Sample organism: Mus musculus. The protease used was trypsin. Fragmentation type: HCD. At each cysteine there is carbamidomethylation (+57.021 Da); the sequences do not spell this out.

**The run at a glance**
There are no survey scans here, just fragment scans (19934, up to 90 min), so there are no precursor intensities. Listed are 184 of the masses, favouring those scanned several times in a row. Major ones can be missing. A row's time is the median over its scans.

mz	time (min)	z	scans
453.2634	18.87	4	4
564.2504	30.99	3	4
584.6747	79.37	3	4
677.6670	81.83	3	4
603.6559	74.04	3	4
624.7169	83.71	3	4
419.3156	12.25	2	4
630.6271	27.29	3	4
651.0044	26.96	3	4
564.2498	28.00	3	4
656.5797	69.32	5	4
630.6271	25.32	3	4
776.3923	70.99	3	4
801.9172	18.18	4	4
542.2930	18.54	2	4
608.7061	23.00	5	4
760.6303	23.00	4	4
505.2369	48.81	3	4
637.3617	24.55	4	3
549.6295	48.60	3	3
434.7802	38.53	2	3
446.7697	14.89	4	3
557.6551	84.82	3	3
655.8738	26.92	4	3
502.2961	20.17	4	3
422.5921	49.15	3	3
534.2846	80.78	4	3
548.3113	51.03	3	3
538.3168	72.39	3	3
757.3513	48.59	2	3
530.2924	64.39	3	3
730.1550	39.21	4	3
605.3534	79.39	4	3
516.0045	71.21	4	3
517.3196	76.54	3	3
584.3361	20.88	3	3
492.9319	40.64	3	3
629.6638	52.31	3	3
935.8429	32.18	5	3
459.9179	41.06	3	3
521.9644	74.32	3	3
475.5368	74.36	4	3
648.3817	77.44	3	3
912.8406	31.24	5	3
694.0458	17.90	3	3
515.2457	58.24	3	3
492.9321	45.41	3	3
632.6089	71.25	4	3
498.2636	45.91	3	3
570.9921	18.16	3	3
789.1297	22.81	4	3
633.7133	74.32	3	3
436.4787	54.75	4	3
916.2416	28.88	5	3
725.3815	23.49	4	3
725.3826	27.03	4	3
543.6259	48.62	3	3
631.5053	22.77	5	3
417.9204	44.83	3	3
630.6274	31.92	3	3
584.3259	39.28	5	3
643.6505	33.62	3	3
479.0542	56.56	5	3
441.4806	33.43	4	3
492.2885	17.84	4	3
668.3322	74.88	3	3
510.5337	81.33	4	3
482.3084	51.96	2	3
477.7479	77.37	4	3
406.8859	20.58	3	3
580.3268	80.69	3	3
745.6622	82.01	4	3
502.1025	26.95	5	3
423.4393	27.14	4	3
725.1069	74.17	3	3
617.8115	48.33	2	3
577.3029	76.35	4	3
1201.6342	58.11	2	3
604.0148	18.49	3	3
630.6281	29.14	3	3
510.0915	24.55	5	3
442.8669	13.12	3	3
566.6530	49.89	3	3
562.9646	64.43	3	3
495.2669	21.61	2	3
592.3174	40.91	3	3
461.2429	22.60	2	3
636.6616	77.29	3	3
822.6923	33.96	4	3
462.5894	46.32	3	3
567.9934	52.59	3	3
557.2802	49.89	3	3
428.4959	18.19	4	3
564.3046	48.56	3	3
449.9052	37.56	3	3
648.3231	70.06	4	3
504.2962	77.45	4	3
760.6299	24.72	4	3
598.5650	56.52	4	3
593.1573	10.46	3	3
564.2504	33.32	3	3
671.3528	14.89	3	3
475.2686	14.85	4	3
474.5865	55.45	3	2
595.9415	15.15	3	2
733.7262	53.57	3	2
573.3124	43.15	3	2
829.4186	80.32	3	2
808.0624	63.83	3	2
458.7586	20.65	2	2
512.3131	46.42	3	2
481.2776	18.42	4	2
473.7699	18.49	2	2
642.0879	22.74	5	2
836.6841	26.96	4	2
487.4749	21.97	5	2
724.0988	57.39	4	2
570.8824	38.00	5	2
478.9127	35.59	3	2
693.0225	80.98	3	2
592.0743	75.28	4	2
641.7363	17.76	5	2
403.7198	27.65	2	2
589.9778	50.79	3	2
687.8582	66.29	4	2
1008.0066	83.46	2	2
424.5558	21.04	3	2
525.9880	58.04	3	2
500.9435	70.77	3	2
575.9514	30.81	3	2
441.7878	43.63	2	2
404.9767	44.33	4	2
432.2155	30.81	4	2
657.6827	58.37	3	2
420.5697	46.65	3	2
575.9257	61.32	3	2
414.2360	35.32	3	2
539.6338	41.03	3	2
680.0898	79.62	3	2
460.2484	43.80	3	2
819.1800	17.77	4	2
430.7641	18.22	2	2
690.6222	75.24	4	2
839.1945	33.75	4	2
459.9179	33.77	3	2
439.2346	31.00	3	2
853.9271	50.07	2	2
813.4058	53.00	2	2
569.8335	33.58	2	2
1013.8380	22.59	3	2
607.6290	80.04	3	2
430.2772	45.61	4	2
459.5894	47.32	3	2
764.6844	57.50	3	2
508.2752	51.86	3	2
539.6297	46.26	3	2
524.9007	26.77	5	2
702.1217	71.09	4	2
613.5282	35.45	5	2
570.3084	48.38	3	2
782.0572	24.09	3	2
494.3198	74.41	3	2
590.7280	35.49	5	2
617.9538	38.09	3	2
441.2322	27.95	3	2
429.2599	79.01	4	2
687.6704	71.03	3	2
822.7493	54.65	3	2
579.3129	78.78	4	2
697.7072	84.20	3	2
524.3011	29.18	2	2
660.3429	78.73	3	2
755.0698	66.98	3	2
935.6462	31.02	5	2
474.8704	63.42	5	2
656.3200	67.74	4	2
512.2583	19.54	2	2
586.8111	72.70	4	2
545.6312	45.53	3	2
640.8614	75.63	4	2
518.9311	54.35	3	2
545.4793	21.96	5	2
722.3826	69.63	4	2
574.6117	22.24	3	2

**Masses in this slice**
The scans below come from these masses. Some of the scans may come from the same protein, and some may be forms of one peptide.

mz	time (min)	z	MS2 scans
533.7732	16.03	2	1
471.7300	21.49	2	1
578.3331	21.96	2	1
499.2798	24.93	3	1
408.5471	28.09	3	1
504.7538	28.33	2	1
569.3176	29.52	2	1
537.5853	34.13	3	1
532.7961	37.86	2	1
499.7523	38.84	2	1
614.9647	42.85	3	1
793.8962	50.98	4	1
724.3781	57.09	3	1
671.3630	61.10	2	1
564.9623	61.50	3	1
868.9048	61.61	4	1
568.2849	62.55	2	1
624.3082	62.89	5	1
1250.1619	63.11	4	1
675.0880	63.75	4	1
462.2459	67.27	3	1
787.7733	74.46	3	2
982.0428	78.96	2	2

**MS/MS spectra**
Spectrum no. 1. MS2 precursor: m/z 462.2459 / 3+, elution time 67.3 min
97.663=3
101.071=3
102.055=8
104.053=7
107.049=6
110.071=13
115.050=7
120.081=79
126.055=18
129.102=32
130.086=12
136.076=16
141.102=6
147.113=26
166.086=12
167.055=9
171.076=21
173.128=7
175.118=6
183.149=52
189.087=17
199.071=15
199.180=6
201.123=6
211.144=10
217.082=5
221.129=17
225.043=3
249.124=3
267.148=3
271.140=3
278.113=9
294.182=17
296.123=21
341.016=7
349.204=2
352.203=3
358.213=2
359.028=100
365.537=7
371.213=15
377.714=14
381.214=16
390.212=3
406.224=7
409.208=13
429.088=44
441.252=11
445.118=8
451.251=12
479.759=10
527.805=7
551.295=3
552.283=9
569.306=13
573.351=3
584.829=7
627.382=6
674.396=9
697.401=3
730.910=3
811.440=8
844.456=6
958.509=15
Proposed sequence: ESPIFK(gg)QFFK
Confidence: 0.99
Source protein: Macrophage-capping protein (Capg, Q99LB4)
Annotated peaks:
97.663=3 <none>
101.071=3 <imm(Q)>
102.055=8 <a_1+>
104.053=7 <none>
107.049=6 <none>
110.071=13 <none>
115.050=7 <none>
120.081=79 <imm(F)>
126.055=18 <none>
129.102=32 <y_1-H2O+>
130.086=12 <y_1-NH3+>
136.076=16 <none>
141.102=6 <none>
147.113=26 <y_1+>
166.086=12 <none>
167.055=9 <none>
171.076=21 <none>
173.128=7 <none>
175.118=6 <none>
183.149=52 <none>
189.087=17 <a_2+>
199.071=15 <b_2-H2O+>
199.180=6 <none>
201.123=6 <none>
211.144=10 <none>
217.082=5 <b_2+>
221.129=17 <y_3++>
225.043=3 <none>
249.124=3 <none>
267.148=3 <none>
271.140=3 <none>
278.113=9 <none>
294.182=17 <y_2+>
296.123=21 <b_3-H2O+>
341.016=7 <none>
349.204=2 <none>
352.203=3 <none>
358.213=2 <internal PIF>
359.028=100 <none>
365.537=7 <none>
371.213=15 <none>
377.714=14 <none>
381.214=16 <none>
390.212=3 <none>
406.224=7 <y_5++>
409.208=13 <b_4-H2O+>
429.088=44 <none>
441.252=11 <y_3+>
445.118=8 <none>
451.251=12 <none>
479.759=10 <y_6++>
527.805=7 <none>
551.295=3 <y_4-H2O+>
552.283=9 <y_4-NH3+>
569.306=13 <y_4+>
573.351=3 <none>
584.829=7 <y_8++>
627.382=6 <none>
674.396=9 <none>
697.401=3 <none>
730.910=3 <none>
811.440=8 <y_5+>
844.456=6 <none>
958.509=15 <y_6+>

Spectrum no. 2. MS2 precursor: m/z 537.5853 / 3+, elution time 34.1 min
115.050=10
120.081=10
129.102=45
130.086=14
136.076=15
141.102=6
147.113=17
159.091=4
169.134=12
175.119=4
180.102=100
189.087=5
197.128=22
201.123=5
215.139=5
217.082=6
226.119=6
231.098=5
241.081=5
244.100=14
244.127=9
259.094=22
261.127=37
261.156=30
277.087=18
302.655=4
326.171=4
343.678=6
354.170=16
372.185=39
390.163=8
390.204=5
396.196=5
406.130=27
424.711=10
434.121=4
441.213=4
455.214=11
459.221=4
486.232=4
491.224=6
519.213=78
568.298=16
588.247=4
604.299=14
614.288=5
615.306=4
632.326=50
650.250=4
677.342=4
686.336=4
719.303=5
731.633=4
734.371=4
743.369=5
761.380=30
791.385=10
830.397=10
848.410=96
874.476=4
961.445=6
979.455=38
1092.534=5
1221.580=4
Proposed sequence: LM(ox)EEIMSEK(gg)ENK
Confidence: 0.99
Source protein: Probable ATP-dependent RNA helicase DDX5 (Ddx5, Q61656)
Annotated peaks:
115.050=10 <none>
120.081=10 <none>
129.102=45 <y_1-H2O+>
130.086=14 <y_1-NH3+>
136.076=15 <none>
141.102=6 <none>
147.113=17 <y_1+>
159.091=4 <none>
169.134=12 <none>
175.119=4 <none>
180.102=100 <none>
189.087=5 <internal SE-CO>
197.128=22 <b_2-CH4SO+>
201.123=5 <none>
215.139=5 <none>
217.082=6 <internal SE>
226.119=6 <none>
231.098=5 <internal EE-CO>
241.081=5 <internal EE-H2O>
244.100=14 <none>
244.127=9 <y_2-NH3+>
259.094=22 <internal EE>
261.127=37 <b_2+>
261.156=30 <y_2+>
277.087=18 <internal M(ox)E>
302.655=4 <none>
326.171=4 <b_3-CH4SO+>
343.678=6 <none>
354.170=16 <none>
372.185=39 <y_3-H2O+>
390.163=8 <none>
390.204=5 <none>
396.196=5 <none>
406.130=27 <internal M(ox)EE>
424.711=10 <y_6++>
434.121=4 <none>
441.213=4 <internal SEK(gg)-H2O>
455.214=11 <b_4-CH4SO+>
459.221=4 <internal SEK(gg)>
486.232=4 <internal K(gg)EN>
491.224=6 <none>
519.213=78 <b_4+>
568.298=16 <b_5-CH4SO+>
588.247=4 <none>
604.299=14 <none>
614.288=5 <b_5-H2O+>
615.306=4 <y_4-NH3+>
632.326=50 <none>
650.250=4 <none>
677.342=4 <none>
686.336=4 <none>
719.303=5 <none>
731.633=4 <none>
734.371=4 <none>
743.369=5 <y_5-H2O+>
761.380=30 <y_5+>
791.385=10 <none>
830.397=10 <y_6-H2O+>
848.410=96 <y_6+>
874.476=4 <none>
961.445=6 <y_7-H2O+>
979.455=38 <y_7+>
1092.534=5 <y_8+>
1221.580=4 <y_9+>

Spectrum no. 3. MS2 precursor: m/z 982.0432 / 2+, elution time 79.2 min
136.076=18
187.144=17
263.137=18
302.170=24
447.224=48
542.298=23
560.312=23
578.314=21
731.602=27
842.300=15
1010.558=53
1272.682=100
Proposed sequence: TLSYLLPAIVHINHQPF
Confidence: 0.90
Source protein: Probable ATP-dependent RNA helicase DDX5 (Ddx5, Q61656)
Annotated peaks:
136.076=18 <imm(Y)>
187.144=17 <a_2+>
263.137=18 <y_2+>
302.170=24 <b_3+>
447.224=48 <b_4-H2O+>
542.298=23 <none>
560.312=23 <b_5-H2O+>
578.314=21 <b_5+>
731.602=27 <none>
842.300=15 <none>
1010.558=53 <none>
1272.682=100 <y_11+>

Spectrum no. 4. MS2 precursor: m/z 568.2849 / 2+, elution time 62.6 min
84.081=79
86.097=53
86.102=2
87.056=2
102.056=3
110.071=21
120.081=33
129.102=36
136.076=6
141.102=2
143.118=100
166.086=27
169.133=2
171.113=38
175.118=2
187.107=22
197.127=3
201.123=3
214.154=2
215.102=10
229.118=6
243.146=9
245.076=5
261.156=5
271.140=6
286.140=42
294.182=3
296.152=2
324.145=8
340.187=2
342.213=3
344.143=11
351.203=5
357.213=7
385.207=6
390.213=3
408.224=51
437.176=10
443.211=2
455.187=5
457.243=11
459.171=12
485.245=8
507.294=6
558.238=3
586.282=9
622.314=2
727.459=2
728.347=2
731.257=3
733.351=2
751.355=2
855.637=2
Proposed sequence: GLDVEDVK(gg)F
Confidence: 0.99
Source protein: Probable ATP-dependent RNA helicase DDX5 (Ddx5, Q61656) (or a close relative)
Annotated peaks:
84.081=79 <none>
86.097=53 <imm(L/I)>
86.102=2 <none>
87.056=2 <none>
102.056=3 <imm(E)>
110.071=21 <none>
120.081=33 <imm(F)>
129.102=36 <none>
136.076=6 <none>
141.102=2 <none>
143.118=100 <a_2+>
166.086=27 <y_1+>
169.133=2 <none>
171.113=38 <b_2+>
175.118=2 <none>
187.107=22 <internal DV-CO>
197.127=3 <none>
201.123=3 <internal LD-CO>
214.154=2 <none>
215.102=10 <internal DV>
229.118=6 <internal LD>
243.146=9 <none>
245.076=5 <internal ED>
261.156=5 <none>
271.140=6 <none>
286.140=42 <b_3+>
294.182=3 <none>
296.152=2 <none>
324.145=8 <none>
340.187=2 <none>
342.213=3 <internal VK(gg)>
344.143=11 <internal DVE>
351.203=5 <none>
357.213=7 <a_4+>
385.207=6 <b_4+>
390.213=3 <y_2-H2O+>
408.224=51 <y_2+>
437.176=10 <none>
443.211=2 <internal VEDV>
455.187=5 <none>
457.243=11 <internal DVK(gg)>
459.171=12 <internal DVED>
485.245=8 <none>
507.294=6 <y_3+>
558.238=3 <none>
586.282=9 <internal EDVK(gg)>
622.314=2 <y_4+>
727.459=2 <none>
728.347=2 <b_7+>
731.257=3 <none>
733.351=2 <y_5-H2O+>
751.355=2 <y_5+>
855.637=2 <none>

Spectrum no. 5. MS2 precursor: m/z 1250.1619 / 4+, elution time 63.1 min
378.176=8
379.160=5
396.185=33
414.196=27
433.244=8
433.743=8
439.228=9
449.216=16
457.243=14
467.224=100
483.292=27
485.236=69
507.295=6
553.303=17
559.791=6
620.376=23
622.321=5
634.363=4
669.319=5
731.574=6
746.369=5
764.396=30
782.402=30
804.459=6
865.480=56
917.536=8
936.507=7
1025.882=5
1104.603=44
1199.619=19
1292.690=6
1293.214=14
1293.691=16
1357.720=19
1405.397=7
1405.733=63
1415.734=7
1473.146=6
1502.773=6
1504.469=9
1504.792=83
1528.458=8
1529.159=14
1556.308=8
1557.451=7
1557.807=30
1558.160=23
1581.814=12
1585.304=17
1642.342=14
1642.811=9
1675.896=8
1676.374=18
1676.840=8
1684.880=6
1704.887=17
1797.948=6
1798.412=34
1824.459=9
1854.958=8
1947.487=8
Proposed sequence: unassigned

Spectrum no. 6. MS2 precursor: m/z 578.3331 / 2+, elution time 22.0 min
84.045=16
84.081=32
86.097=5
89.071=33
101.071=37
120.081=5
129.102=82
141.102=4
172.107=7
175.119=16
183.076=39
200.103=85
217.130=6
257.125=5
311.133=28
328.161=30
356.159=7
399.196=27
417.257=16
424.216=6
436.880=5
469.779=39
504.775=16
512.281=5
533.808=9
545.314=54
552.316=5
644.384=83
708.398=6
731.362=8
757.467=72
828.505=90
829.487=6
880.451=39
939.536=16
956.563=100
Proposed sequence: AQQALVQK(gg)R
Confidence: 0.99
Source protein: ATP synthase peripheral stalk subunit b, mitochondrial (Atp5pb, Q9CQQ7)
Annotated peaks:
84.045=16 <imm(Q-NH3)>
84.081=32 <none>
86.097=5 <imm(L/I)>
89.071=33 <none>
101.071=37 <imm(Q)>
120.081=5 <none>
129.102=82 <none>
141.102=4 <none>
172.107=7 <a_2+>
175.119=16 <y_1+>
183.076=39 <b_2-NH3+>
200.103=85 <b_2+>
217.130=6 <none>
257.125=5 <internal QQ>
311.133=28 <b_3-NH3+>
328.161=30 <b_3+>
356.159=7 <none>
399.196=27 <b_4+>
417.257=16 <y_2+>
424.216=6 <none>
436.880=5 <none>
469.779=39 <none>
504.775=16 <none>
512.281=5 <b_5+>
533.808=9 <none>
545.314=54 <y_3+>
552.316=5 <none>
644.384=83 <y_4+>
708.398=6 <none>
731.362=8 <none>
757.467=72 <y_5+>
828.505=90 <y_6+>
829.487=6 <none>
880.451=39 <none>
939.536=16 <y_7-NH3+>
956.563=100 <y_7+>

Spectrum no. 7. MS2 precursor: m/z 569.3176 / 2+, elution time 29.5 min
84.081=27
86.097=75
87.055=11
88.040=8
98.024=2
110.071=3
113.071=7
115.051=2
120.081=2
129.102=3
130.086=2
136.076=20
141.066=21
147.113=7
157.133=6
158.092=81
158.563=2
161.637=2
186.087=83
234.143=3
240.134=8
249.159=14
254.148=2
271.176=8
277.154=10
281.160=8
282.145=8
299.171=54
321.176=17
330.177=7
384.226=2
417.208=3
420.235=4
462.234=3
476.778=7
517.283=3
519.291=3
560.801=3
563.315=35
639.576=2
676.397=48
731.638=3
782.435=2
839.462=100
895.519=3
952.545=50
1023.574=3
Proposed sequence: NALYIK(gg)SSK
Confidence: 0.99
Source protein: Ubiquitin carboxyl-terminal hydrolase 14 (Usp14, Q9JMA1)
Annotated peaks:
84.081=27 <imm(K-NH3)>
86.097=75 <imm(L/I)>
87.055=11 <a_1+>
88.040=8 <none>
98.024=2 <none>
110.071=3 <none>
113.071=7 <none>
115.051=2 <none>
120.081=2 <none>
129.102=3 <y_1-H2O+>
130.086=2 <y_1-NH3+>
136.076=20 <imm(Y)>
141.066=21 <none>
147.113=7 <y_1+>
157.133=6 <none>
158.092=81 <a_2+>
158.563=2 <none>
161.637=2 <none>
186.087=83 <b_2+>
234.143=3 <y_2+>
240.134=8 <none>
249.159=14 <internal LY-CO>
254.148=2 <none>
271.176=8 <a_3+>
277.154=10 <internal LY>
281.160=8 <b_3-H2O+>
282.145=8 <b_3-NH3+>
299.171=54 <b_3+>
321.176=17 <y_3+>
330.177=7 <internal K(gg)S>
384.226=2 <none>
417.208=3 <internal K(gg)SS>
420.235=4 <y_6++>
462.234=3 <b_4+>
476.778=7 <y_7++>
517.283=3 <none>
519.291=3 <internal YIK(gg)>
560.801=3 <precursor-NH3++>
563.315=35 <y_4+>
639.576=2 <none>
676.397=48 <y_5+>
731.638=3 <none>
782.435=2 <none>
839.462=100 <y_6+>
895.519=3 <none>
952.545=50 <y_7+>
1023.574=3 <y_8+>

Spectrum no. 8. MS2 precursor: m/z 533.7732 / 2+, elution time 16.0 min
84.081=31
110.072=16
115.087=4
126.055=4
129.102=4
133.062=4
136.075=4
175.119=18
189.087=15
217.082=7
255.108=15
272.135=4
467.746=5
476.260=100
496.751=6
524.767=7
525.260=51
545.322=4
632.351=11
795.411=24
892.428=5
Proposed sequence: DRYSAGK(gg)R
Confidence: 0.99
Source protein: Probable ATP-dependent RNA helicase DDX5 (Ddx5, Q61656)
Annotated peaks:
84.081=31 <none>
110.072=16 <none>
115.087=4 <none>
126.055=4 <none>
129.102=4 <none>
133.062=4 <none>
136.075=4 <imm(Y)>
175.119=18 <y_1+>
189.087=15 <none>
217.082=7 <none>
255.108=15 <b_2-NH3+>
272.135=4 <b_2+>
467.746=5 <y_7-NH3++>
476.260=100 <y_7++>
496.751=6 <none>
524.767=7 <precursor-H2O++>
525.260=51 <precursor-NH3++>
545.322=4 <none>
632.351=11 <y_5+>
795.411=24 <y_6+>
892.428=5 <b_7+>

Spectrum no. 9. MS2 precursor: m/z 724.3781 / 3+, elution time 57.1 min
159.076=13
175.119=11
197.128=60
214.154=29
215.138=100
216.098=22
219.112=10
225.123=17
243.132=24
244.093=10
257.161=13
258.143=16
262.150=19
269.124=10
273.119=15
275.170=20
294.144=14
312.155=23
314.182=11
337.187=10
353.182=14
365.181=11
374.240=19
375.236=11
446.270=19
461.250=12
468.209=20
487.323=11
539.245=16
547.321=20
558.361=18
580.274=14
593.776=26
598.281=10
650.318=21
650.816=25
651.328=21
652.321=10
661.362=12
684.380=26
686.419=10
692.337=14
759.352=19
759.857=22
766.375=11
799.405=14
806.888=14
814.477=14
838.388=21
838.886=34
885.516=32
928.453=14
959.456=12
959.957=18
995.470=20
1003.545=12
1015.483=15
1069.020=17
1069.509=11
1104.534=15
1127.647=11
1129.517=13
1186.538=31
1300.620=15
Proposed sequence: QIQDAIDMEK(gg)AQQALVQK
Confidence: 0.90
Source protein: ATP synthase peripheral stalk subunit b, mitochondrial (Atp5pb, Q9CQQ7)
Annotated peaks:
159.076=13 <none>
175.119=11 <none>
197.128=60 <none>
214.154=29 <a_2+>
215.138=100 <none>
216.098=22 <none>
219.112=10 <none>
225.123=17 <b_2-NH3+>
243.132=24 <none>
244.093=10 <none>
257.161=13 <y_2-H2O+>
258.143=16 <y_2-NH3+>
262.150=19 <none>
269.124=10 <none>
273.119=15 <none>
275.170=20 <y_2+>
294.144=14 <none>
312.155=23 <none>
314.182=11 <none>
337.187=10 <none>
353.182=14 <b_3-NH3+>
365.181=11 <none>
374.240=19 <y_3+>
375.236=11 <none>
446.270=19 <none>
461.250=12 <none>
468.209=20 <b_4-NH3+>
487.323=11 <y_4+>
539.245=16 <b_5-NH3+>
547.321=20 <none>
558.361=18 <y_5+>
580.274=14 <none>
593.776=26 <none>
598.281=10 <none>
650.318=21 <none>
650.816=25 <none>
651.328=21 <none>
652.321=10 <none>
661.362=12 <none>
684.380=26 <none>
686.419=10 <y_6+>
692.337=14 <none>
759.352=19 <none>
759.857=22 <none>
766.375=11 <b_7-H2O+>
799.405=14 <none>
806.888=14 <none>
814.477=14 <y_7+>
838.388=21 <none>
838.886=34 <none>
885.516=32 <y_8+>
928.453=14 <none>
959.456=12 <none>
959.957=18 <none>
995.470=20 <none>
1003.545=12 <none>
1015.483=15 <none>
1069.020=17 <none>
1069.509=11 <none>
1104.534=15 <none>
1127.647=11 <y_9+>
1129.517=13 <none>
1186.538=31 <none>
1300.620=15 <none>

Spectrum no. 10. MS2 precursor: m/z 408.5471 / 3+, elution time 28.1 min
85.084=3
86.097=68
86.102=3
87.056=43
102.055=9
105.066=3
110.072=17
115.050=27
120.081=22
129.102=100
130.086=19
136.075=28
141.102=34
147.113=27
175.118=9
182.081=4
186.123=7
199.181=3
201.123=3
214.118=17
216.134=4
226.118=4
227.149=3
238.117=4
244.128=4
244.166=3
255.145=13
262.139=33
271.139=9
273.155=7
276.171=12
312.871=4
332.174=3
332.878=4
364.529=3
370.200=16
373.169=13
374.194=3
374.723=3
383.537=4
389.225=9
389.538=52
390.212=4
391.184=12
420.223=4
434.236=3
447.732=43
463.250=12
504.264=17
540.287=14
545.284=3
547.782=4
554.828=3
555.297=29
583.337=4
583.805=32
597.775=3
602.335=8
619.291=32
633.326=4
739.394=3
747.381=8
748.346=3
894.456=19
Proposed sequence: SK(gg)FKDLEDK
Confidence: 0.99
Source protein: Ubiquitin carboxyl-terminal hydrolase 14 (Usp14, Q9JMA1)
Annotated peaks:
85.084=3 <none>
86.097=68 <imm(L/I)>
86.102=3 <none>
87.056=43 <none>
102.055=9 <imm(E)>
105.066=3 <none>
110.072=17 <none>
115.050=27 <none>
120.081=22 <imm(F)>
129.102=100 <y_1-H2O+>
130.086=19 <y_1-NH3+>
136.075=28 <none>
141.102=34 <none>
147.113=27 <y_1+>
175.118=9 <none>
182.081=4 <none>
186.123=7 <none>
199.181=3 <none>
201.123=3 <none>
214.118=17 <none>
216.134=4 <none>
226.118=4 <none>
227.149=3 <none>
238.117=4 <none>
244.128=4 <y_2-H2O+>
244.166=3 <none>
255.145=13 <none>
262.139=33 <y_2+>
271.139=9 <none>
273.155=7 <none>
276.171=12 <none>
312.871=4 <none>
332.174=3 <none>
332.878=4 <none>
364.529=3 <none>
370.200=16 <none>
373.169=13 <y_3-H2O+>
374.194=3 <y_6++>
374.723=3 <none>
383.537=4 <none>
389.225=9 <none>
389.538=52 <none>
390.212=4 <none>
391.184=12 <y_3+>
420.223=4 <none>
434.236=3 <none>
447.732=43 <y_7++>
463.250=12 <none>
504.264=17 <y_4+>
540.287=14 <none>
545.284=3 <none>
547.782=4 <none>
554.828=3 <none>
555.297=29 <none>
583.337=4 <none>
583.805=32 <none>
597.775=3 <none>
602.335=8 <none>
619.291=32 <y_5+>
633.326=4 <none>
739.394=3 <none>
747.381=8 <y_6+>
748.346=3 <none>
894.456=19 <y_7+>

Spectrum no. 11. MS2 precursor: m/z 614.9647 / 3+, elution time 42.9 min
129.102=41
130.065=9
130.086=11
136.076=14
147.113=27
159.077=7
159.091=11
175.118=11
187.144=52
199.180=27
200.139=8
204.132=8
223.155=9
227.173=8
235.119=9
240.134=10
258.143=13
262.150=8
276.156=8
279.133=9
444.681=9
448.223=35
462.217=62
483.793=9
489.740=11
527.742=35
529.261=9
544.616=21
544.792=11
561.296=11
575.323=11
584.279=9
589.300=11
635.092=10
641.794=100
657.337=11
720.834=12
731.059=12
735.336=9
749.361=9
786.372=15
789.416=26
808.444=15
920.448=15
Proposed sequence: RK(gg)EEEHMIDWVEK
Confidence: 0.99
Source protein: ATP synthase peripheral stalk subunit b, mitochondrial (Atp5pb, Q9CQQ7)
Annotated peaks:
129.102=41 <y_1-H2O+>
130.065=9 <none>
130.086=11 <y_1-NH3+>
136.076=14 <none>
147.113=27 <y_1+>
159.077=7 <none>
159.091=11 <imm(W)>
175.118=11 <none>
187.144=52 <none>
199.180=27 <none>
200.139=8 <none>
204.132=8 <none>
223.155=9 <none>
227.173=8 <none>
235.119=9 <none>
240.134=10 <none>
258.143=13 <y_2-H2O+>
262.150=8 <none>
276.156=8 <y_2+>
279.133=9 <none>
444.681=9 <none>
448.223=35 <none>
462.217=62 <b_6++>
483.793=9 <none>
489.740=11 <none>
527.742=35 <b_7++>
529.261=9 <y_8++>
544.616=21 <none>
544.792=11 <none>
561.296=11 <y_4+>
575.323=11 <none>
584.279=9 <b_8++>
589.300=11 <none>
635.092=10 <none>
641.794=100 <b_9++>
657.337=11 <b_4+>
720.834=12 <none>
731.059=12 <none>
735.336=9 <none>
749.361=9 <none>
786.372=15 <b_5+>
789.416=26 <y_6+>
808.444=15 <none>
920.448=15 <y_7+>

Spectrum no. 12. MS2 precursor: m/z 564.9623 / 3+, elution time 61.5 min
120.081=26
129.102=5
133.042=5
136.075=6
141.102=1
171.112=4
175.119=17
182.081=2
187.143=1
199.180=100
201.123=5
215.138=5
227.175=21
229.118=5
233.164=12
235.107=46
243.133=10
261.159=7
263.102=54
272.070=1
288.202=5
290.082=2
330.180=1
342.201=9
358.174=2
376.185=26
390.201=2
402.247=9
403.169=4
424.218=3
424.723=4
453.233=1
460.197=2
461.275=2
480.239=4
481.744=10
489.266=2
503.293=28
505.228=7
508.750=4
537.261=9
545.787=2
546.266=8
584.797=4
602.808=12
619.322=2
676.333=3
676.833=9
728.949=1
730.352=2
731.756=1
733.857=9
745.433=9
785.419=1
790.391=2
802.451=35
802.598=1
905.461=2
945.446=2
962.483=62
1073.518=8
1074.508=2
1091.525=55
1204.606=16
Proposed sequence: LIDFLECGK(gg)TNLR
Confidence: 0.99
Source protein: Probable ATP-dependent RNA helicase DDX5 (Ddx5, Q61656)
Annotated peaks:
120.081=26 <imm(F)>
129.102=5 <none>
133.042=5 <imm(C(cam))>
136.075=6 <none>
141.102=1 <none>
171.112=4 <none>
175.119=17 <y_1+>
182.081=2 <none>
187.143=1 <none>
199.180=100 <a_2+>
201.123=5 <internal ID-CO>
215.138=5 <internal LE-CO>
227.175=21 <b_2+>
229.118=5 <internal ID>
233.164=12 <internal FL-CO>
235.107=46 <internal DF-CO>
243.133=10 <internal LE>
261.159=7 <internal FL>
263.102=54 <internal DF>
272.070=1 <internal EC-H2O>
288.202=5 <y_2+>
290.082=2 <internal EC>
330.180=1 <none>
342.201=9 <b_3+>
358.174=2 <none>
376.185=26 <internal IDF>
390.201=2 <internal FLE>
402.247=9 <y_3+>
403.169=4 <none>
424.218=3 <none>
424.723=4 <none>
453.233=1 <none>
460.197=2 <internal CGK(gg)>
461.275=2 <a_4+>
480.239=4 <none>
481.744=10 <y_7++>
489.266=2 <b_4+>
503.293=28 <y_4+>
505.228=7 <internal DFLE>
508.750=4 <none>
537.261=9 <y_8-H2O++>
545.787=2 <none>
546.266=8 <y_8++>
584.797=4 <none>
602.808=12 <y_9++>
619.322=2 <none>
676.333=3 <none>
676.833=9 <none>
728.949=1 <none>
730.352=2 <none>
731.756=1 <none>
733.857=9 <y_11++>
745.433=9 <y_5+>
785.419=1 <y_6-NH3+>
790.391=2 <y_12++>
802.451=35 <y_6+>
802.598=1 <none>
905.461=2 <none>
945.446=2 <y_7-NH3+>
962.483=62 <y_7+>
1073.518=8 <y_8-H2O+>
1074.508=2 <y_8-NH3+>
1091.525=55 <y_8+>
1204.606=16 <y_9+>

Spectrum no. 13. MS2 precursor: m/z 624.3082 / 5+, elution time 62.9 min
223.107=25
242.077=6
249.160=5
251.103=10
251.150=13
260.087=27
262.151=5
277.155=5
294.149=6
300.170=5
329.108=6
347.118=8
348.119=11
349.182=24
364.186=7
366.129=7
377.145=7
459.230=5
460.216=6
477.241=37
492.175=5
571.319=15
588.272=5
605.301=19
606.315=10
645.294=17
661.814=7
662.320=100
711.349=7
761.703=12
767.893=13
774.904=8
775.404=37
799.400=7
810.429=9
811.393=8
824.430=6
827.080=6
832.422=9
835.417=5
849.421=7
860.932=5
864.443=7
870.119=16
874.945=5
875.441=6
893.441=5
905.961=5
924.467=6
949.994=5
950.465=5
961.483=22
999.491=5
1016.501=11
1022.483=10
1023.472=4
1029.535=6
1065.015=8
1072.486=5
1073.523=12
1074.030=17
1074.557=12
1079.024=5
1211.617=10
Proposed sequence: SGDSYLVLHNGPEEASHLHLWIGQQSSR
Confidence: 0.99
Source protein: Macrophage-capping protein (Capg, Q99LB4)
Annotated peaks:
223.107=25 <internal SY-CO>
242.077=6 <b_3-H2O+>
249.160=5 <internal YL-CO>
251.103=10 <internal SY>
251.150=13 <internal LH>
260.087=27 <b_3+>
262.151=5 <y_2+>
277.155=5 <internal YL>
294.149=6 <y_5-H2O++>
300.170=5 <internal LW>
329.108=6 <b_4-H2O+>
347.118=8 <b_4+>
348.119=11 <internal DSY-H2O>
349.182=24 <y_3+>
364.186=7 <internal SYL>
366.129=7 <internal DSY>
377.145=7 <none>
459.230=5 <y_4-H2O+>
460.216=6 <y_4-NH3+>
477.241=37 <y_4+>
492.175=5 <b_5-H2O+>
571.319=15 <none>
588.272=5 <y_5-NH3+>
605.301=19 <y_5+>
606.315=10 <y_10++>
645.294=17 <y_6-NH3+>
661.814=7 <none>
662.320=100 <y_6+>
711.349=7 <none>
761.703=12 <y_20+++>
767.893=13 <none>
774.904=8 <y_13++>
775.404=37 <y_7+>
799.400=7 <y_21+++>
810.429=9 <y_14++>
811.393=8 <none>
824.430=6 <none>
827.080=6 <none>
832.422=9 <y_22+++>
835.417=5 <b_8+>
849.421=7 <none>
860.932=5 <none>
864.443=7 <none>
870.119=16 <y_23+++>
874.945=5 <y_15++>
875.441=6 <y_15++ iso1>
893.441=5 <none>
905.961=5 <none>
924.467=6 <y_24+++>
949.994=5 <none>
950.465=5 <none>
961.483=22 <y_8+>
999.491=5 <none>
1016.501=11 <y_18++>
1022.483=10 <b_19++>
1023.472=4 <none>
1029.535=6 <none>
1065.015=8 <y_19-NH3++>
1072.486=5 <none>
1073.523=12 <y_19++>
1074.030=17 <y_19++ iso1>
1074.557=12 <y_9+>
1079.024=5 <b_20++>
1211.617=10 <y_10+>

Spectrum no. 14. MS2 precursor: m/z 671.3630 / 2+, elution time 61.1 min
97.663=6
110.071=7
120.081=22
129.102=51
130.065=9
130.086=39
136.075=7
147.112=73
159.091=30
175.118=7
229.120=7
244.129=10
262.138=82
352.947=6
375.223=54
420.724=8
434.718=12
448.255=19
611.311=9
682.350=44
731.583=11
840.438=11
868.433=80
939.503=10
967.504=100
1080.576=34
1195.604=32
Proposed sequence: none found

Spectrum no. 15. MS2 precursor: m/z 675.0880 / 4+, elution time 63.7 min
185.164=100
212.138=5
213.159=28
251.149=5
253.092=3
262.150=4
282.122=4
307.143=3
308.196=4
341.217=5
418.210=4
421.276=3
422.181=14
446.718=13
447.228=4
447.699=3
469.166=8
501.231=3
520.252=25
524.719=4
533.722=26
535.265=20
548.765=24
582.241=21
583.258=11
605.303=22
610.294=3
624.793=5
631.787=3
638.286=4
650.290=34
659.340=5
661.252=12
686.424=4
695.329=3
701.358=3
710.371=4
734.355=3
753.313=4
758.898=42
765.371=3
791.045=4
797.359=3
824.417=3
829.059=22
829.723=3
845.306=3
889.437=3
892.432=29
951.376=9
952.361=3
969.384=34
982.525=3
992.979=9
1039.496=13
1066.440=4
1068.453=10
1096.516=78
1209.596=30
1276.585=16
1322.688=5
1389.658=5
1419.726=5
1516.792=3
Proposed sequence: LVGDTNIHDSEPPLLGFK(gg)DLCSR
Confidence: 0.99
Source protein: Protein mono-ADP-ribosyltransferase PARP4 (Parp4, E9PYK3)
Annotated peaks:
185.164=100 <a_2+>
212.138=5 <none>
213.159=28 <b_2+>
251.149=5 <internal IH>
253.092=3 <internal HD>
262.150=4 <y_2+>
282.122=4 <none>
307.143=3 <none>
308.196=4 <internal PPL>
341.217=5 <none>
418.210=4 <none>
421.276=3 <none>
422.181=14 <y_3+>
446.718=13 <y_6++>
447.228=4 <none>
447.699=3 <none>
469.166=8 <internal HDSE>
501.231=3 <none>
520.252=25 <y_7++>
524.719=4 <none>
533.722=26 <none>
535.265=20 <y_4+>
548.765=24 <y_8++>
582.241=21 <none>
583.258=11 <none>
605.303=22 <y_9++>
610.294=3 <none>
624.793=5 <none>
631.787=3 <none>
638.286=4 <none>
650.290=34 <y_5+>
659.340=5 <none>
661.252=12 <none>
686.424=4 <none>
695.329=3 <none>
701.358=3 <none>
710.371=4 <y_11++>
734.355=3 <none>
753.313=4 <none>
758.898=42 <y_12++>
765.371=3 <none>
791.045=4 <none>
797.359=3 <none>
824.417=3 <none>
829.059=22 <y_21+++>
829.723=3 <none>
845.306=3 <none>
889.437=3 <none>
892.432=29 <y_6+>
951.376=9 <none>
952.361=3 <none>
969.384=34 <none>
982.525=3 <none>
992.979=9 <y_16++>
1039.496=13 <y_7+>
1066.440=4 <none>
1068.453=10 <none>
1096.516=78 <y_8+>
1209.596=30 <y_9+>
1276.585=16 <none>
1322.688=5 <y_10+>
1389.658=5 <none>
1419.726=5 <y_11+>
1516.792=3 <y_12+>

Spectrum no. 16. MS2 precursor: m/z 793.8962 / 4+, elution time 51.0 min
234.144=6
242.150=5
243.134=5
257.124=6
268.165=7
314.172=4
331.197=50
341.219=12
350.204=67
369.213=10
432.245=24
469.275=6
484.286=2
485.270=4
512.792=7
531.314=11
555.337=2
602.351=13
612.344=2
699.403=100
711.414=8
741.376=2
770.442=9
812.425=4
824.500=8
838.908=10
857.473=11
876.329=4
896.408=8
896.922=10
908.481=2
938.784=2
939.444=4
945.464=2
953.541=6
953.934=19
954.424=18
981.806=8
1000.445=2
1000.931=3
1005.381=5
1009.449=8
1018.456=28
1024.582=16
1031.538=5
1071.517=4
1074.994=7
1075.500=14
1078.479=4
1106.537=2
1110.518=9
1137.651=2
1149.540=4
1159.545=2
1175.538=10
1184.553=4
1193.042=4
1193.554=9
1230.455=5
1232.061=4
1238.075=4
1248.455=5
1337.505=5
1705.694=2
Proposed sequence: VLQQK(gg)LEAIEDDSGRETDSSSAPAVTPSK
Confidence: 0.99
Source protein: Ubiquitin carboxyl-terminal hydrolase 14 (Usp14, Q9JMA1)
Annotated peaks:
234.144=6 <y_2+>
242.150=5 <internal LQ>
243.134=5 <internal LE>
257.124=6 <internal QQ>
268.165=7 <internal PAV>
314.172=4 <y_3-NH3+>
331.197=50 <y_3+>
341.219=12 <b_3+>
350.204=67 <y_7++>
369.213=10 <internal PAVT>
432.245=24 <y_4+>
469.275=6 <b_4+>
484.286=2 <internal QK(gg)L>
485.270=4 <internal K(gg)LE>
512.792=7 <b_8++>
531.314=11 <y_5+>
555.337=2 <none>
602.351=13 <y_6+>
612.344=2 <internal LQQK(gg)>
699.403=100 <y_7+>
711.414=8 <b_5+>
741.376=2 <none>
770.442=9 <y_8+>
812.425=4 <none>
824.500=8 <b_6+>
838.908=10 <y_17++>
857.473=11 <y_9+>
876.329=4 <none>
896.408=8 <none>
896.922=10 <none>
908.481=2 <none>
938.784=2 <none>
939.444=4 <none>
945.464=2 <none>
953.541=6 <b_7+>
953.934=19 <y_19++>
954.424=18 <none>
981.806=8 <none>
1000.445=2 <none>
1000.931=3 <none>
1005.381=5 <none>
1009.449=8 <y_20-H2O++>
1018.456=28 <y_20++>
1024.582=16 <b_8+>
1031.538=5 <y_11+>
1071.517=4 <b_18++>
1074.994=7 <y_21++>
1075.500=14 <y_21++ iso1>
1078.479=4 <none>
1106.537=2 <none>
1110.518=9 <y_22++>
1137.651=2 <b_9+>
1149.540=4 <b_20-H2O++>
1159.545=2 <none>
1175.538=10 <none>
1184.553=4 <none>
1193.042=4 <none>
1193.554=9 <b_21-NH3++>
1230.455=5 <none>
1232.061=4 <none>
1238.075=4 <none>
1248.455=5 <none>
1337.505=5 <none>
1705.694=2 <none>

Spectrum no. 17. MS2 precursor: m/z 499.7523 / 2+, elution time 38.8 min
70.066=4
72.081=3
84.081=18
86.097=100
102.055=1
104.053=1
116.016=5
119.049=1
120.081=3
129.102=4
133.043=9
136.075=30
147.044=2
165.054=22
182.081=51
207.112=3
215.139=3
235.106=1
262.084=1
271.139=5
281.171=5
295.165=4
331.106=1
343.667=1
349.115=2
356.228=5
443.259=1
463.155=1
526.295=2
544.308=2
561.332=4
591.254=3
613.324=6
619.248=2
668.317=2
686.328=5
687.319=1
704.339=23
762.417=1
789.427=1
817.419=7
Proposed sequence: LK(gg)STCIY
Confidence: 0.98
Source protein: Probable ATP-dependent RNA helicase DDX5 (Ddx5, Q61656) (or a close relative)
Annotated peaks:
70.066=4 <none>
72.081=3 <none>
84.081=18 <none>
86.097=100 <imm(L/I)>
102.055=1 <none>
104.053=1 <none>
116.016=5 <none>
119.049=1 <none>
120.081=3 <none>
129.102=4 <none>
133.043=9 <imm(C(cam))>
136.075=30 <imm(Y)>
147.044=2 <none>
165.054=22 <none>
182.081=51 <y_1+>
207.112=3 <none>
215.139=3 <none>
235.106=1 <none>
262.084=1 <internal TC>
271.139=5 <none>
281.171=5 <none>
295.165=4 <y_2+>
331.106=1 <internal STC-H2O>
343.667=1 <b_5-H2O++>
349.115=2 <internal STC>
356.228=5 <b_2+>
443.259=1 <b_3+>
463.155=1 <none>
526.295=2 <b_4-H2O+>
544.308=2 <b_4+>
561.332=4 <none>
591.254=3 <internal K(gg)STC>
613.324=6 <none>
619.248=2 <none>
668.317=2 <none>
686.328=5 <b_5-H2O+>
687.319=1 <none>
704.339=23 <b_5+>
762.417=1 <none>
789.427=1 <a_6+>
817.419=7 <b_6+>

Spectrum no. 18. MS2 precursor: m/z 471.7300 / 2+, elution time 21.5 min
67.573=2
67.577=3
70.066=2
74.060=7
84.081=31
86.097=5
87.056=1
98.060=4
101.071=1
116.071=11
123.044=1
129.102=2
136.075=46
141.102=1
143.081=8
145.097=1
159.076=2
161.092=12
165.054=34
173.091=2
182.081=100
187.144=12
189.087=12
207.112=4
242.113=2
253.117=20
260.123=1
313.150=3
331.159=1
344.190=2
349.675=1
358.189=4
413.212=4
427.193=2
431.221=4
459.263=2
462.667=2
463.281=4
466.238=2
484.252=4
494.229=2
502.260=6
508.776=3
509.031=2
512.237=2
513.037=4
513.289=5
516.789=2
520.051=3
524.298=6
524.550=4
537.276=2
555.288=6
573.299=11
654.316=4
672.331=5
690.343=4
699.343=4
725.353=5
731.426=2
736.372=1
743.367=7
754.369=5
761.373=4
Proposed sequence: STK(gg)TGTAY
Confidence: 0.95
Source protein: Probable ATP-dependent RNA helicase DDX5 (Ddx5, Q61656)
Annotated peaks:
67.573=2 <none>
67.577=3 <none>
70.066=2 <none>
74.060=7 <imm(T)>
84.081=31 <none>
86.097=5 <none>
87.056=1 <none>
98.060=4 <none>
101.071=1 <none>
116.071=11 <none>
123.044=1 <none>
129.102=2 <none>
136.075=46 <imm(Y)>
141.102=1 <none>
143.081=8 <none>
145.097=1 <internal TA-CO>
159.076=2 <internal TG>
161.092=12 <a_2+>
165.054=34 <none>
173.091=2 <internal TA>
182.081=100 <y_1+>
187.144=12 <none>
189.087=12 <b_2+>
207.112=4 <none>
242.113=2 <internal TGT-H2O>
253.117=20 <y_2+>
260.123=1 <internal TGT>
313.150=3 <none>
331.159=1 <internal TGTA>
344.190=2 <internal TK(gg)>
349.675=1 <none>
358.189=4 <none>
413.212=4 <b_3-H2O+>
427.193=2 <none>
431.221=4 <b_3+>
459.263=2 <none>
462.667=2 <none>
463.281=4 <none>
466.238=2 <none>
484.252=4 <none>
494.229=2 <y_5-H2O+>
502.260=6 <internal TK(gg)TG>
508.776=3 <none>
509.031=2 <none>
512.237=2 <y_5+>
513.037=4 <none>
513.289=5 <none>
516.789=2 <none>
520.051=3 <none>
524.298=6 <none>
524.550=4 <none>
537.276=2 <none>
555.288=6 <none>
573.299=11 <none>
654.316=4 <none>
672.331=5 <b_6-H2O+>
690.343=4 <b_6+>
699.343=4 <none>
725.353=5 <none>
731.426=2 <none>
736.372=1 <y_6-H2O+>
743.367=7 <b_7-H2O+>
754.369=5 <y_6+>
761.373=4 <b_7+>

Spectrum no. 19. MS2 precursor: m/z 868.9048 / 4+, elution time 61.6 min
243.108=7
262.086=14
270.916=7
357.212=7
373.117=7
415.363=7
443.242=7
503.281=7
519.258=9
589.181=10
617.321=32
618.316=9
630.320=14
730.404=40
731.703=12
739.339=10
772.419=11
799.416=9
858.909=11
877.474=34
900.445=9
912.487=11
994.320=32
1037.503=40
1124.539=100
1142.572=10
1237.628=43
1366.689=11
Proposed sequence: CTESEEEEVTK(gg)GKEN(deam)QLQLSCFINQEVK selected as M+1
Confidence: 0.35
Lower-ranked matches: CTESEEEEVTKGK(gg)ENQLQLSCFINQEVK selected as M+2 - 0.20; CTESEEEEVTK(gg)GKENQLQLSCFINQEVK selected as M+2 - 0.15; CTESEEEEVTK(gg)GKENQ(deam)LQLSCFINQEVK selected as M+1 - 0.10; other - 0.20
Source protein: Ubiquitin carboxyl-terminal hydrolase 14 (Usp14, Q9JMA1)
Annotated peaks for the first candidate:
243.108=7 <internal NQ>
262.086=14 <b_2+>
270.916=7 <none>
357.212=7 <y_3-H2O+>
373.117=7 <b_3-H2O+>
415.363=7 <none>
443.242=7 <none>
503.281=7 <y_4+>
519.258=9 <y_8++>
589.181=10 <b_5-H2O+>
617.321=32 <y_5+>
618.316=9 <none>
630.320=14 <none>
730.404=40 <y_6+>
731.703=12 <none>
739.339=10 <none>
772.419=11 <none>
799.416=9 <none>
858.909=11 <none>
877.474=34 <y_7+>
900.445=9 <none>
912.487=11 <none>
994.320=32 <b_8+>
1037.503=40 <y_8+>
1124.539=100 <y_9+>
1142.572=10 <none>
1237.628=43 <y_10+>
1366.689=11 <none>

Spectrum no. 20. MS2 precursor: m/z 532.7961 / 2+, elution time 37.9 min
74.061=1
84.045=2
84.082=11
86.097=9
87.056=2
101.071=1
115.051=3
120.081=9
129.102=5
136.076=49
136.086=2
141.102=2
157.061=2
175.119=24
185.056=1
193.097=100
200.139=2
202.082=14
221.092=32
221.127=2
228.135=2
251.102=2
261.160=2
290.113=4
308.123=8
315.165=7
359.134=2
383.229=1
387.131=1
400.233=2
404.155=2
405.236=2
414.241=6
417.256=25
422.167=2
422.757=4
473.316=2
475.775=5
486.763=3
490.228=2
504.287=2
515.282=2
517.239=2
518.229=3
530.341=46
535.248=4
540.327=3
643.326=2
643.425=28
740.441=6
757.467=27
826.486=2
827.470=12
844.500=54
Proposed sequence: GYSNLLK(gg)R
Confidence: 0.99
Source protein: Probable ATP-dependent RNA helicase DDX5 (Ddx5, Q61656)
Annotated peaks:
74.061=1 <none>
84.045=2 <none>
84.082=11 <none>
86.097=9 <imm(L/I)>
87.056=2 <imm(N)>
101.071=1 <none>
115.051=3 <none>
120.081=9 <none>
129.102=5 <none>
136.076=49 <imm(Y)>
136.086=2 <none>
141.102=2 <none>
157.061=2 <none>
175.119=24 <y_1+>
185.056=1 <none>
193.097=100 <a_2+>
200.139=2 <internal NL-CO>
202.082=14 <internal SN>
221.092=32 <b_2+>
221.127=2 <none>
228.135=2 <internal NL>
251.102=2 <internal YS>
261.160=2 <none>
290.113=4 <b_3-H2O+>
308.123=8 <b_3+>
315.165=7 <internal SNL>
359.134=2 <none>
383.229=1 <none>
387.131=1 <none>
400.233=2 <y_2-NH3+>
404.155=2 <b_4-H2O+>
405.236=2 <none>
414.241=6 <y_6-NH3++>
417.256=25 <y_2+>
422.167=2 <b_4+>
422.757=4 <y_6++>
473.316=2 <none>
475.775=5 <none>
486.763=3 <none>
490.228=2 <none>
504.287=2 <y_7++>
515.282=2 <none>
517.239=2 <b_5-H2O+>
518.229=3 <b_5-NH3+>
530.341=46 <y_3+>
535.248=4 <b_5+>
540.327=3 <none>
643.326=2 <none>
643.425=28 <y_4+>
740.441=6 <y_5-NH3+>
757.467=27 <y_5+>
826.486=2 <y_6-H2O+>
827.470=12 <y_6-NH3+>
844.500=54 <y_6+>

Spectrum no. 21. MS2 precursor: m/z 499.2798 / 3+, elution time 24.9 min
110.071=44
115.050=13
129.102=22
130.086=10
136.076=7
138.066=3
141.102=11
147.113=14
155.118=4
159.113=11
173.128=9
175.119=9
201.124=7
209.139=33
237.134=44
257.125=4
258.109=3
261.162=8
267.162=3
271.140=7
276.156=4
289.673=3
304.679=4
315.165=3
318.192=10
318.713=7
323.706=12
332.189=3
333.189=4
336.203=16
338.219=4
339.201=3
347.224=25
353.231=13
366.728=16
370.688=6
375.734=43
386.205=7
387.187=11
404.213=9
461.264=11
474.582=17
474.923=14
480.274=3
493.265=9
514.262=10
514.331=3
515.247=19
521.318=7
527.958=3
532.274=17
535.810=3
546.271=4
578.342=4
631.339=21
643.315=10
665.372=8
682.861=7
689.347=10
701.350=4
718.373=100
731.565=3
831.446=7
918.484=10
Proposed sequence: HVVK(gg)SISVQQEK
Confidence: 0.99
Source protein: ATP synthase peripheral stalk subunit b, mitochondrial (Atp5pb, Q9CQQ7)
Annotated peaks:
110.071=44 <imm(H)>
115.050=13 <none>
129.102=22 <y_1-H2O+>
130.086=10 <y_1-NH3+>
136.076=7 <none>
138.066=3 <none>
141.102=11 <none>
147.113=14 <y_1+>
155.118=4 <none>
159.113=11 <none>
173.128=9 <internal SI-CO>
175.119=9 <none>
201.124=7 <internal SI>
209.139=33 <a_2+>
237.134=44 <b_2+>
257.125=4 <internal QQ>
258.109=3 <internal QE>
261.162=8 <none>
267.162=3 <none>
271.140=7 <none>
276.156=4 <y_2+>
289.673=3 <b_4++>
304.679=4 <none>
315.165=3 <internal SVQ>
318.192=10 <b_3-H2O+>
318.713=7 <none>
323.706=12 <none>
332.189=3 <none>
333.189=4 <b_5++>
336.203=16 <b_3+>
338.219=4 <none>
339.201=3 <none>
347.224=25 <none>
353.231=13 <none>
366.728=16 <none>
370.688=6 <none>
375.734=43 <none>
386.205=7 <y_3-H2O+>
387.187=11 <y_3-NH3+>
404.213=9 <y_3+>
461.264=11 <none>
474.582=17 <none>
474.923=14 <none>
480.274=3 <none>
493.265=9 <none>
514.262=10 <y_4-H2O+>
514.331=3 <none>
515.247=19 <y_4-NH3+>
521.318=7 <none>
527.958=3 <none>
532.274=17 <y_4+>
535.810=3 <none>
546.271=4 <none>
578.342=4 <b_4+>
631.339=21 <y_5+>
643.315=10 <none>
665.372=8 <b_5+>
682.861=7 <none>
689.347=10 <none>
701.350=4 <y_6-NH3+>
718.373=100 <y_6+>
731.565=3 <none>
831.446=7 <y_7+>
918.484=10 <y_8+>

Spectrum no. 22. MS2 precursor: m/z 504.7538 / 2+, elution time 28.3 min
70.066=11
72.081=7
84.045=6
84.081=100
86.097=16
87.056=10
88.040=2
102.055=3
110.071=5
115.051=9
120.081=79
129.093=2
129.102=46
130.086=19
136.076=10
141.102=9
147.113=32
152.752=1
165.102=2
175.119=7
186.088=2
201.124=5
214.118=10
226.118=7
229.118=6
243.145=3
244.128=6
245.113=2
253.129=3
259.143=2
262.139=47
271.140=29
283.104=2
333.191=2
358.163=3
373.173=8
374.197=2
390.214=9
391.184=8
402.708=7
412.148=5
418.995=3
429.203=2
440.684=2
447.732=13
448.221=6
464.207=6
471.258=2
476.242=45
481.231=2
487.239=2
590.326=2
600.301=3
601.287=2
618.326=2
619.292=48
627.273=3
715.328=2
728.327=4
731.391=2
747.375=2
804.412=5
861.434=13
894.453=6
Relative to scan 10, this peptide measures about 215.13 Da lighter. Recurring here: scan 10's y_1+, y_2+, y_3+ and y_5+.
Proposed sequence: FK(gg)DLEDK
Confidence: 0.98
Source protein: Ubiquitin carboxyl-terminal hydrolase 14 (Usp14, Q9JMA1)
Annotated peaks:
70.066=11 <none>
72.081=7 <none>
84.045=6 <imm(E-H2O)>
84.081=100 <imm(K-NH3)>
86.097=16 <imm(L/I)>
87.056=10 <none>
88.040=2 <imm(D)>
102.055=3 <imm(E)>
110.071=5 <none>
115.051=9 <none>
120.081=79 <imm(F)>
129.093=2 <none>
129.102=46 <y_1-H2O+>
130.086=19 <y_1-NH3+>
136.076=10 <none>
141.102=9 <none>
147.113=32 <y_1+>
152.752=1 <none>
165.102=2 <none>
175.119=7 <none>
186.088=2 <none>
201.124=5 <internal DL-CO>
214.118=10 <none>
226.118=7 <none>
229.118=6 <internal DL>
243.145=3 <none>
244.128=6 <y_2-H2O+>
245.113=2 <y_2-NH3+>
253.129=3 <none>
259.143=2 <none>
262.139=47 <y_2+>
271.140=29 <none>
283.104=2 <none>
333.191=2 <none>
358.163=3 <internal DLE>
373.173=8 <y_3-H2O+>
374.197=2 <none>
390.214=9 <b_2+>
391.184=8 <y_3+>
402.708=7 <none>
412.148=5 <none>
418.995=3 <none>
429.203=2 <none>
440.684=2 <none>
447.732=13 <none>
448.221=6 <none>
464.207=6 <none>
471.258=2 <internal K(gg)DL>
476.242=45 <none>
481.231=2 <none>
487.239=2 <b_3-H2O+>
590.326=2 <a_4+>
600.301=3 <internal K(gg)DLE>
601.287=2 <b_4-NH3+>
618.326=2 <b_4+>
619.292=48 <y_5+>
627.273=3 <none>
715.328=2 <none>
728.327=4 <none>
731.391=2 <none>
747.375=2 <b_5+>
804.412=5 <none>
861.434=13 <y_6+>
894.453=6 <none>

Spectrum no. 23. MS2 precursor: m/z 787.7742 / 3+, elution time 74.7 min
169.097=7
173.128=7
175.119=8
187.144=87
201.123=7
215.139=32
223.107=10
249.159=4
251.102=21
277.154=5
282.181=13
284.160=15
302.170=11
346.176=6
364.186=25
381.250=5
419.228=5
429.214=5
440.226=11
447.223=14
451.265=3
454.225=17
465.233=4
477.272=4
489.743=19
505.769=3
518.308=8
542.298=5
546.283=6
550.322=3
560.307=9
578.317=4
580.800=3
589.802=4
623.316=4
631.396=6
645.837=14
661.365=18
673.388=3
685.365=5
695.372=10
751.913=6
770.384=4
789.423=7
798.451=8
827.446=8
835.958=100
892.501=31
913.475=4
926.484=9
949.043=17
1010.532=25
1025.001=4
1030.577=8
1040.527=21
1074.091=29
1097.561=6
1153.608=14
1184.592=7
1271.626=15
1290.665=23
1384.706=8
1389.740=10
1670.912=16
Relative to scan 3, this peptide measures about 398.23 Da heavier. Shared peaks include scan 3's b_3+ and b_5+. Moved by the same mass: scan 3's y_2+ to 661.365 (y_5+ here), y_11+ to 1670.912 (y_14+ here).
Proposed sequence: TLSYLLPAIVHINHQPFLER
Confidence: 0.99
Source protein: Probable ATP-dependent RNA helicase DDX5 (Ddx5, Q61656)
Annotated peaks:
169.097=7 <internal PA>
173.128=7 <internal LS-CO>
175.119=8 <y_1+>
187.144=87 <a_2+>
201.123=7 <internal LS>
215.139=32 <b_2+>
223.107=10 <internal SY-CO>
249.159=4 <internal YL-CO>
251.102=21 <internal SY>
277.154=5 <internal YL>
282.181=13 <internal LPA>
284.160=15 <b_3-H2O+>
302.170=11 <b_3+>
346.176=6 <internal LSY-H2O>
364.186=25 <internal LSY>
381.250=5 <internal PAIV>
419.228=5 <none>
429.214=5 <none>
440.226=11 <none>
447.223=14 <b_4-H2O+>
451.265=3 <none>
454.225=17 <none>
465.233=4 <b_4+>
477.272=4 <internal LSYL>
489.743=19 <none>
505.769=3 <none>
518.308=8 <internal PAIVH>
542.298=5 <none>
546.283=6 <none>
550.322=3 <a_5+>
560.307=9 <b_5-H2O+>
578.317=4 <b_5+>
580.800=3 <none>
589.802=4 <none>
623.316=4 <none>
631.396=6 <internal PAIVHI>
645.837=14 <y_10++>
661.365=18 <y_5+>
673.388=3 <b_6-H2O+>
685.365=5 <none>
695.372=10 <y_11++>
751.913=6 <y_12++>
770.384=4 <none>
789.423=7 <y_6+>
798.451=8 <none>
827.446=8 <y_14-NH3++>
835.958=100 <y_14++>
892.501=31 <y_15++>
913.475=4 <none>
926.484=9 <y_7+>
949.043=17 <y_16++>
1010.532=25 <none>
1025.001=4 <none>
1030.577=8 <y_17++>
1040.527=21 <y_8+>
1074.091=29 <y_18++>
1097.561=6 <none>
1153.608=14 <y_9+>
1184.592=7 <none>
1271.626=15 <none>
1290.665=23 <y_10+>
1384.706=8 <none>
1389.740=10 <y_11+>
1670.912=16 <y_14+>

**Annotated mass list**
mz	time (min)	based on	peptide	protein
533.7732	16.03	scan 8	DRYSAGK(gg)R	Ddx5
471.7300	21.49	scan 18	STK(gg)TGTAY	Ddx5
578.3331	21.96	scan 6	AQQALVQK(gg)R	Atp5pb
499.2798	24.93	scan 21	HVVK(gg)SISVQQEK	Atp5pb
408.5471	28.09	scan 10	SK(gg)FKDLEDK	Usp14
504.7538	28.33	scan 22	FK(gg)DLEDK	Usp14
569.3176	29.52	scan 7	NALYIK(gg)SSK	Usp14
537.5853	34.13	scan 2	LM(ox)EEIMSEK(gg)ENK	Ddx5
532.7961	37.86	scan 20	GYSNLLK(gg)R	Ddx5
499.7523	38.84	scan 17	LK(gg)STCIY	Ddx5 (or a close relative)
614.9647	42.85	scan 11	RK(gg)EEEHMIDWVEK	Atp5pb
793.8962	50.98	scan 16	VLQQK(gg)LEAIEDDSGRETDSSSAPAVTPSK	Usp14
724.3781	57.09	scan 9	QIQDAIDMEK(gg)AQQALVQK	Atp5pb
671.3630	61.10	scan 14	not assigned	-
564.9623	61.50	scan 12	LIDFLECGK(gg)TNLR	Ddx5
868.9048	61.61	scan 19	CTESEEEEVTK(gg)GKEN(deam)QLQLSCFINQEVK selected as M+1 (modification uncertain)	Usp14
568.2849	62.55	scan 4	GLDVEDVK(gg)F	Ddx5 (or a close relative)
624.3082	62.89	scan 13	SGDSYLVLHNGPEEASHLHLWIGQQSSR	Capg
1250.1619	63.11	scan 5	not assigned	-
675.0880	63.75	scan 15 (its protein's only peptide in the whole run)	LVGDTNIHDSEPPLLGFK(gg)DLCSR	Parp4 (rests on one peptide)
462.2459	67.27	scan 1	ESPIFK(gg)QFFK	Capg
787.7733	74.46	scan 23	TLSYLLPAIVHINHQPFLER	Ddx5
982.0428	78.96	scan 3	TLSYLLPAIVHINHQPF	Ddx5

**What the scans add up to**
- Scans 1 and 13: 2 peptides of Macrophage-capping protein (Capg, Q99LB4). These scans cover residues 44-71 and 337-346 of its 349 residues.
- Scans 2, 3, 4, 8, 12, 17, 18, 20 and 23: 9 peptides of Probable ATP-dependent RNA helicase DDX5 (Ddx5, Q61656). These scans cover residues 145-164, 196-202, 228-240, 332-343, 404-412, 435-442, 495-502 and 517-524 of its 614 residues. 2 of the peptides could also come from a close relative.
- Scans 6, 9, 11 and 21: 4 peptides of ATP synthase peripheral stalk subunit b, mitochondrial (Atp5pb, Q9CQQ7). These scans cover residues 145-163 and 209-233 of its 256 residues.
- Scans 7, 10, 16, 19 and 22: 5 peptides of Ubiquitin carboxyl-terminal hydrolase 14 (Usp14, Q9JMA1). These scans cover residues 210-238, 257-284, 308-316 and 372-380 of its 493 residues.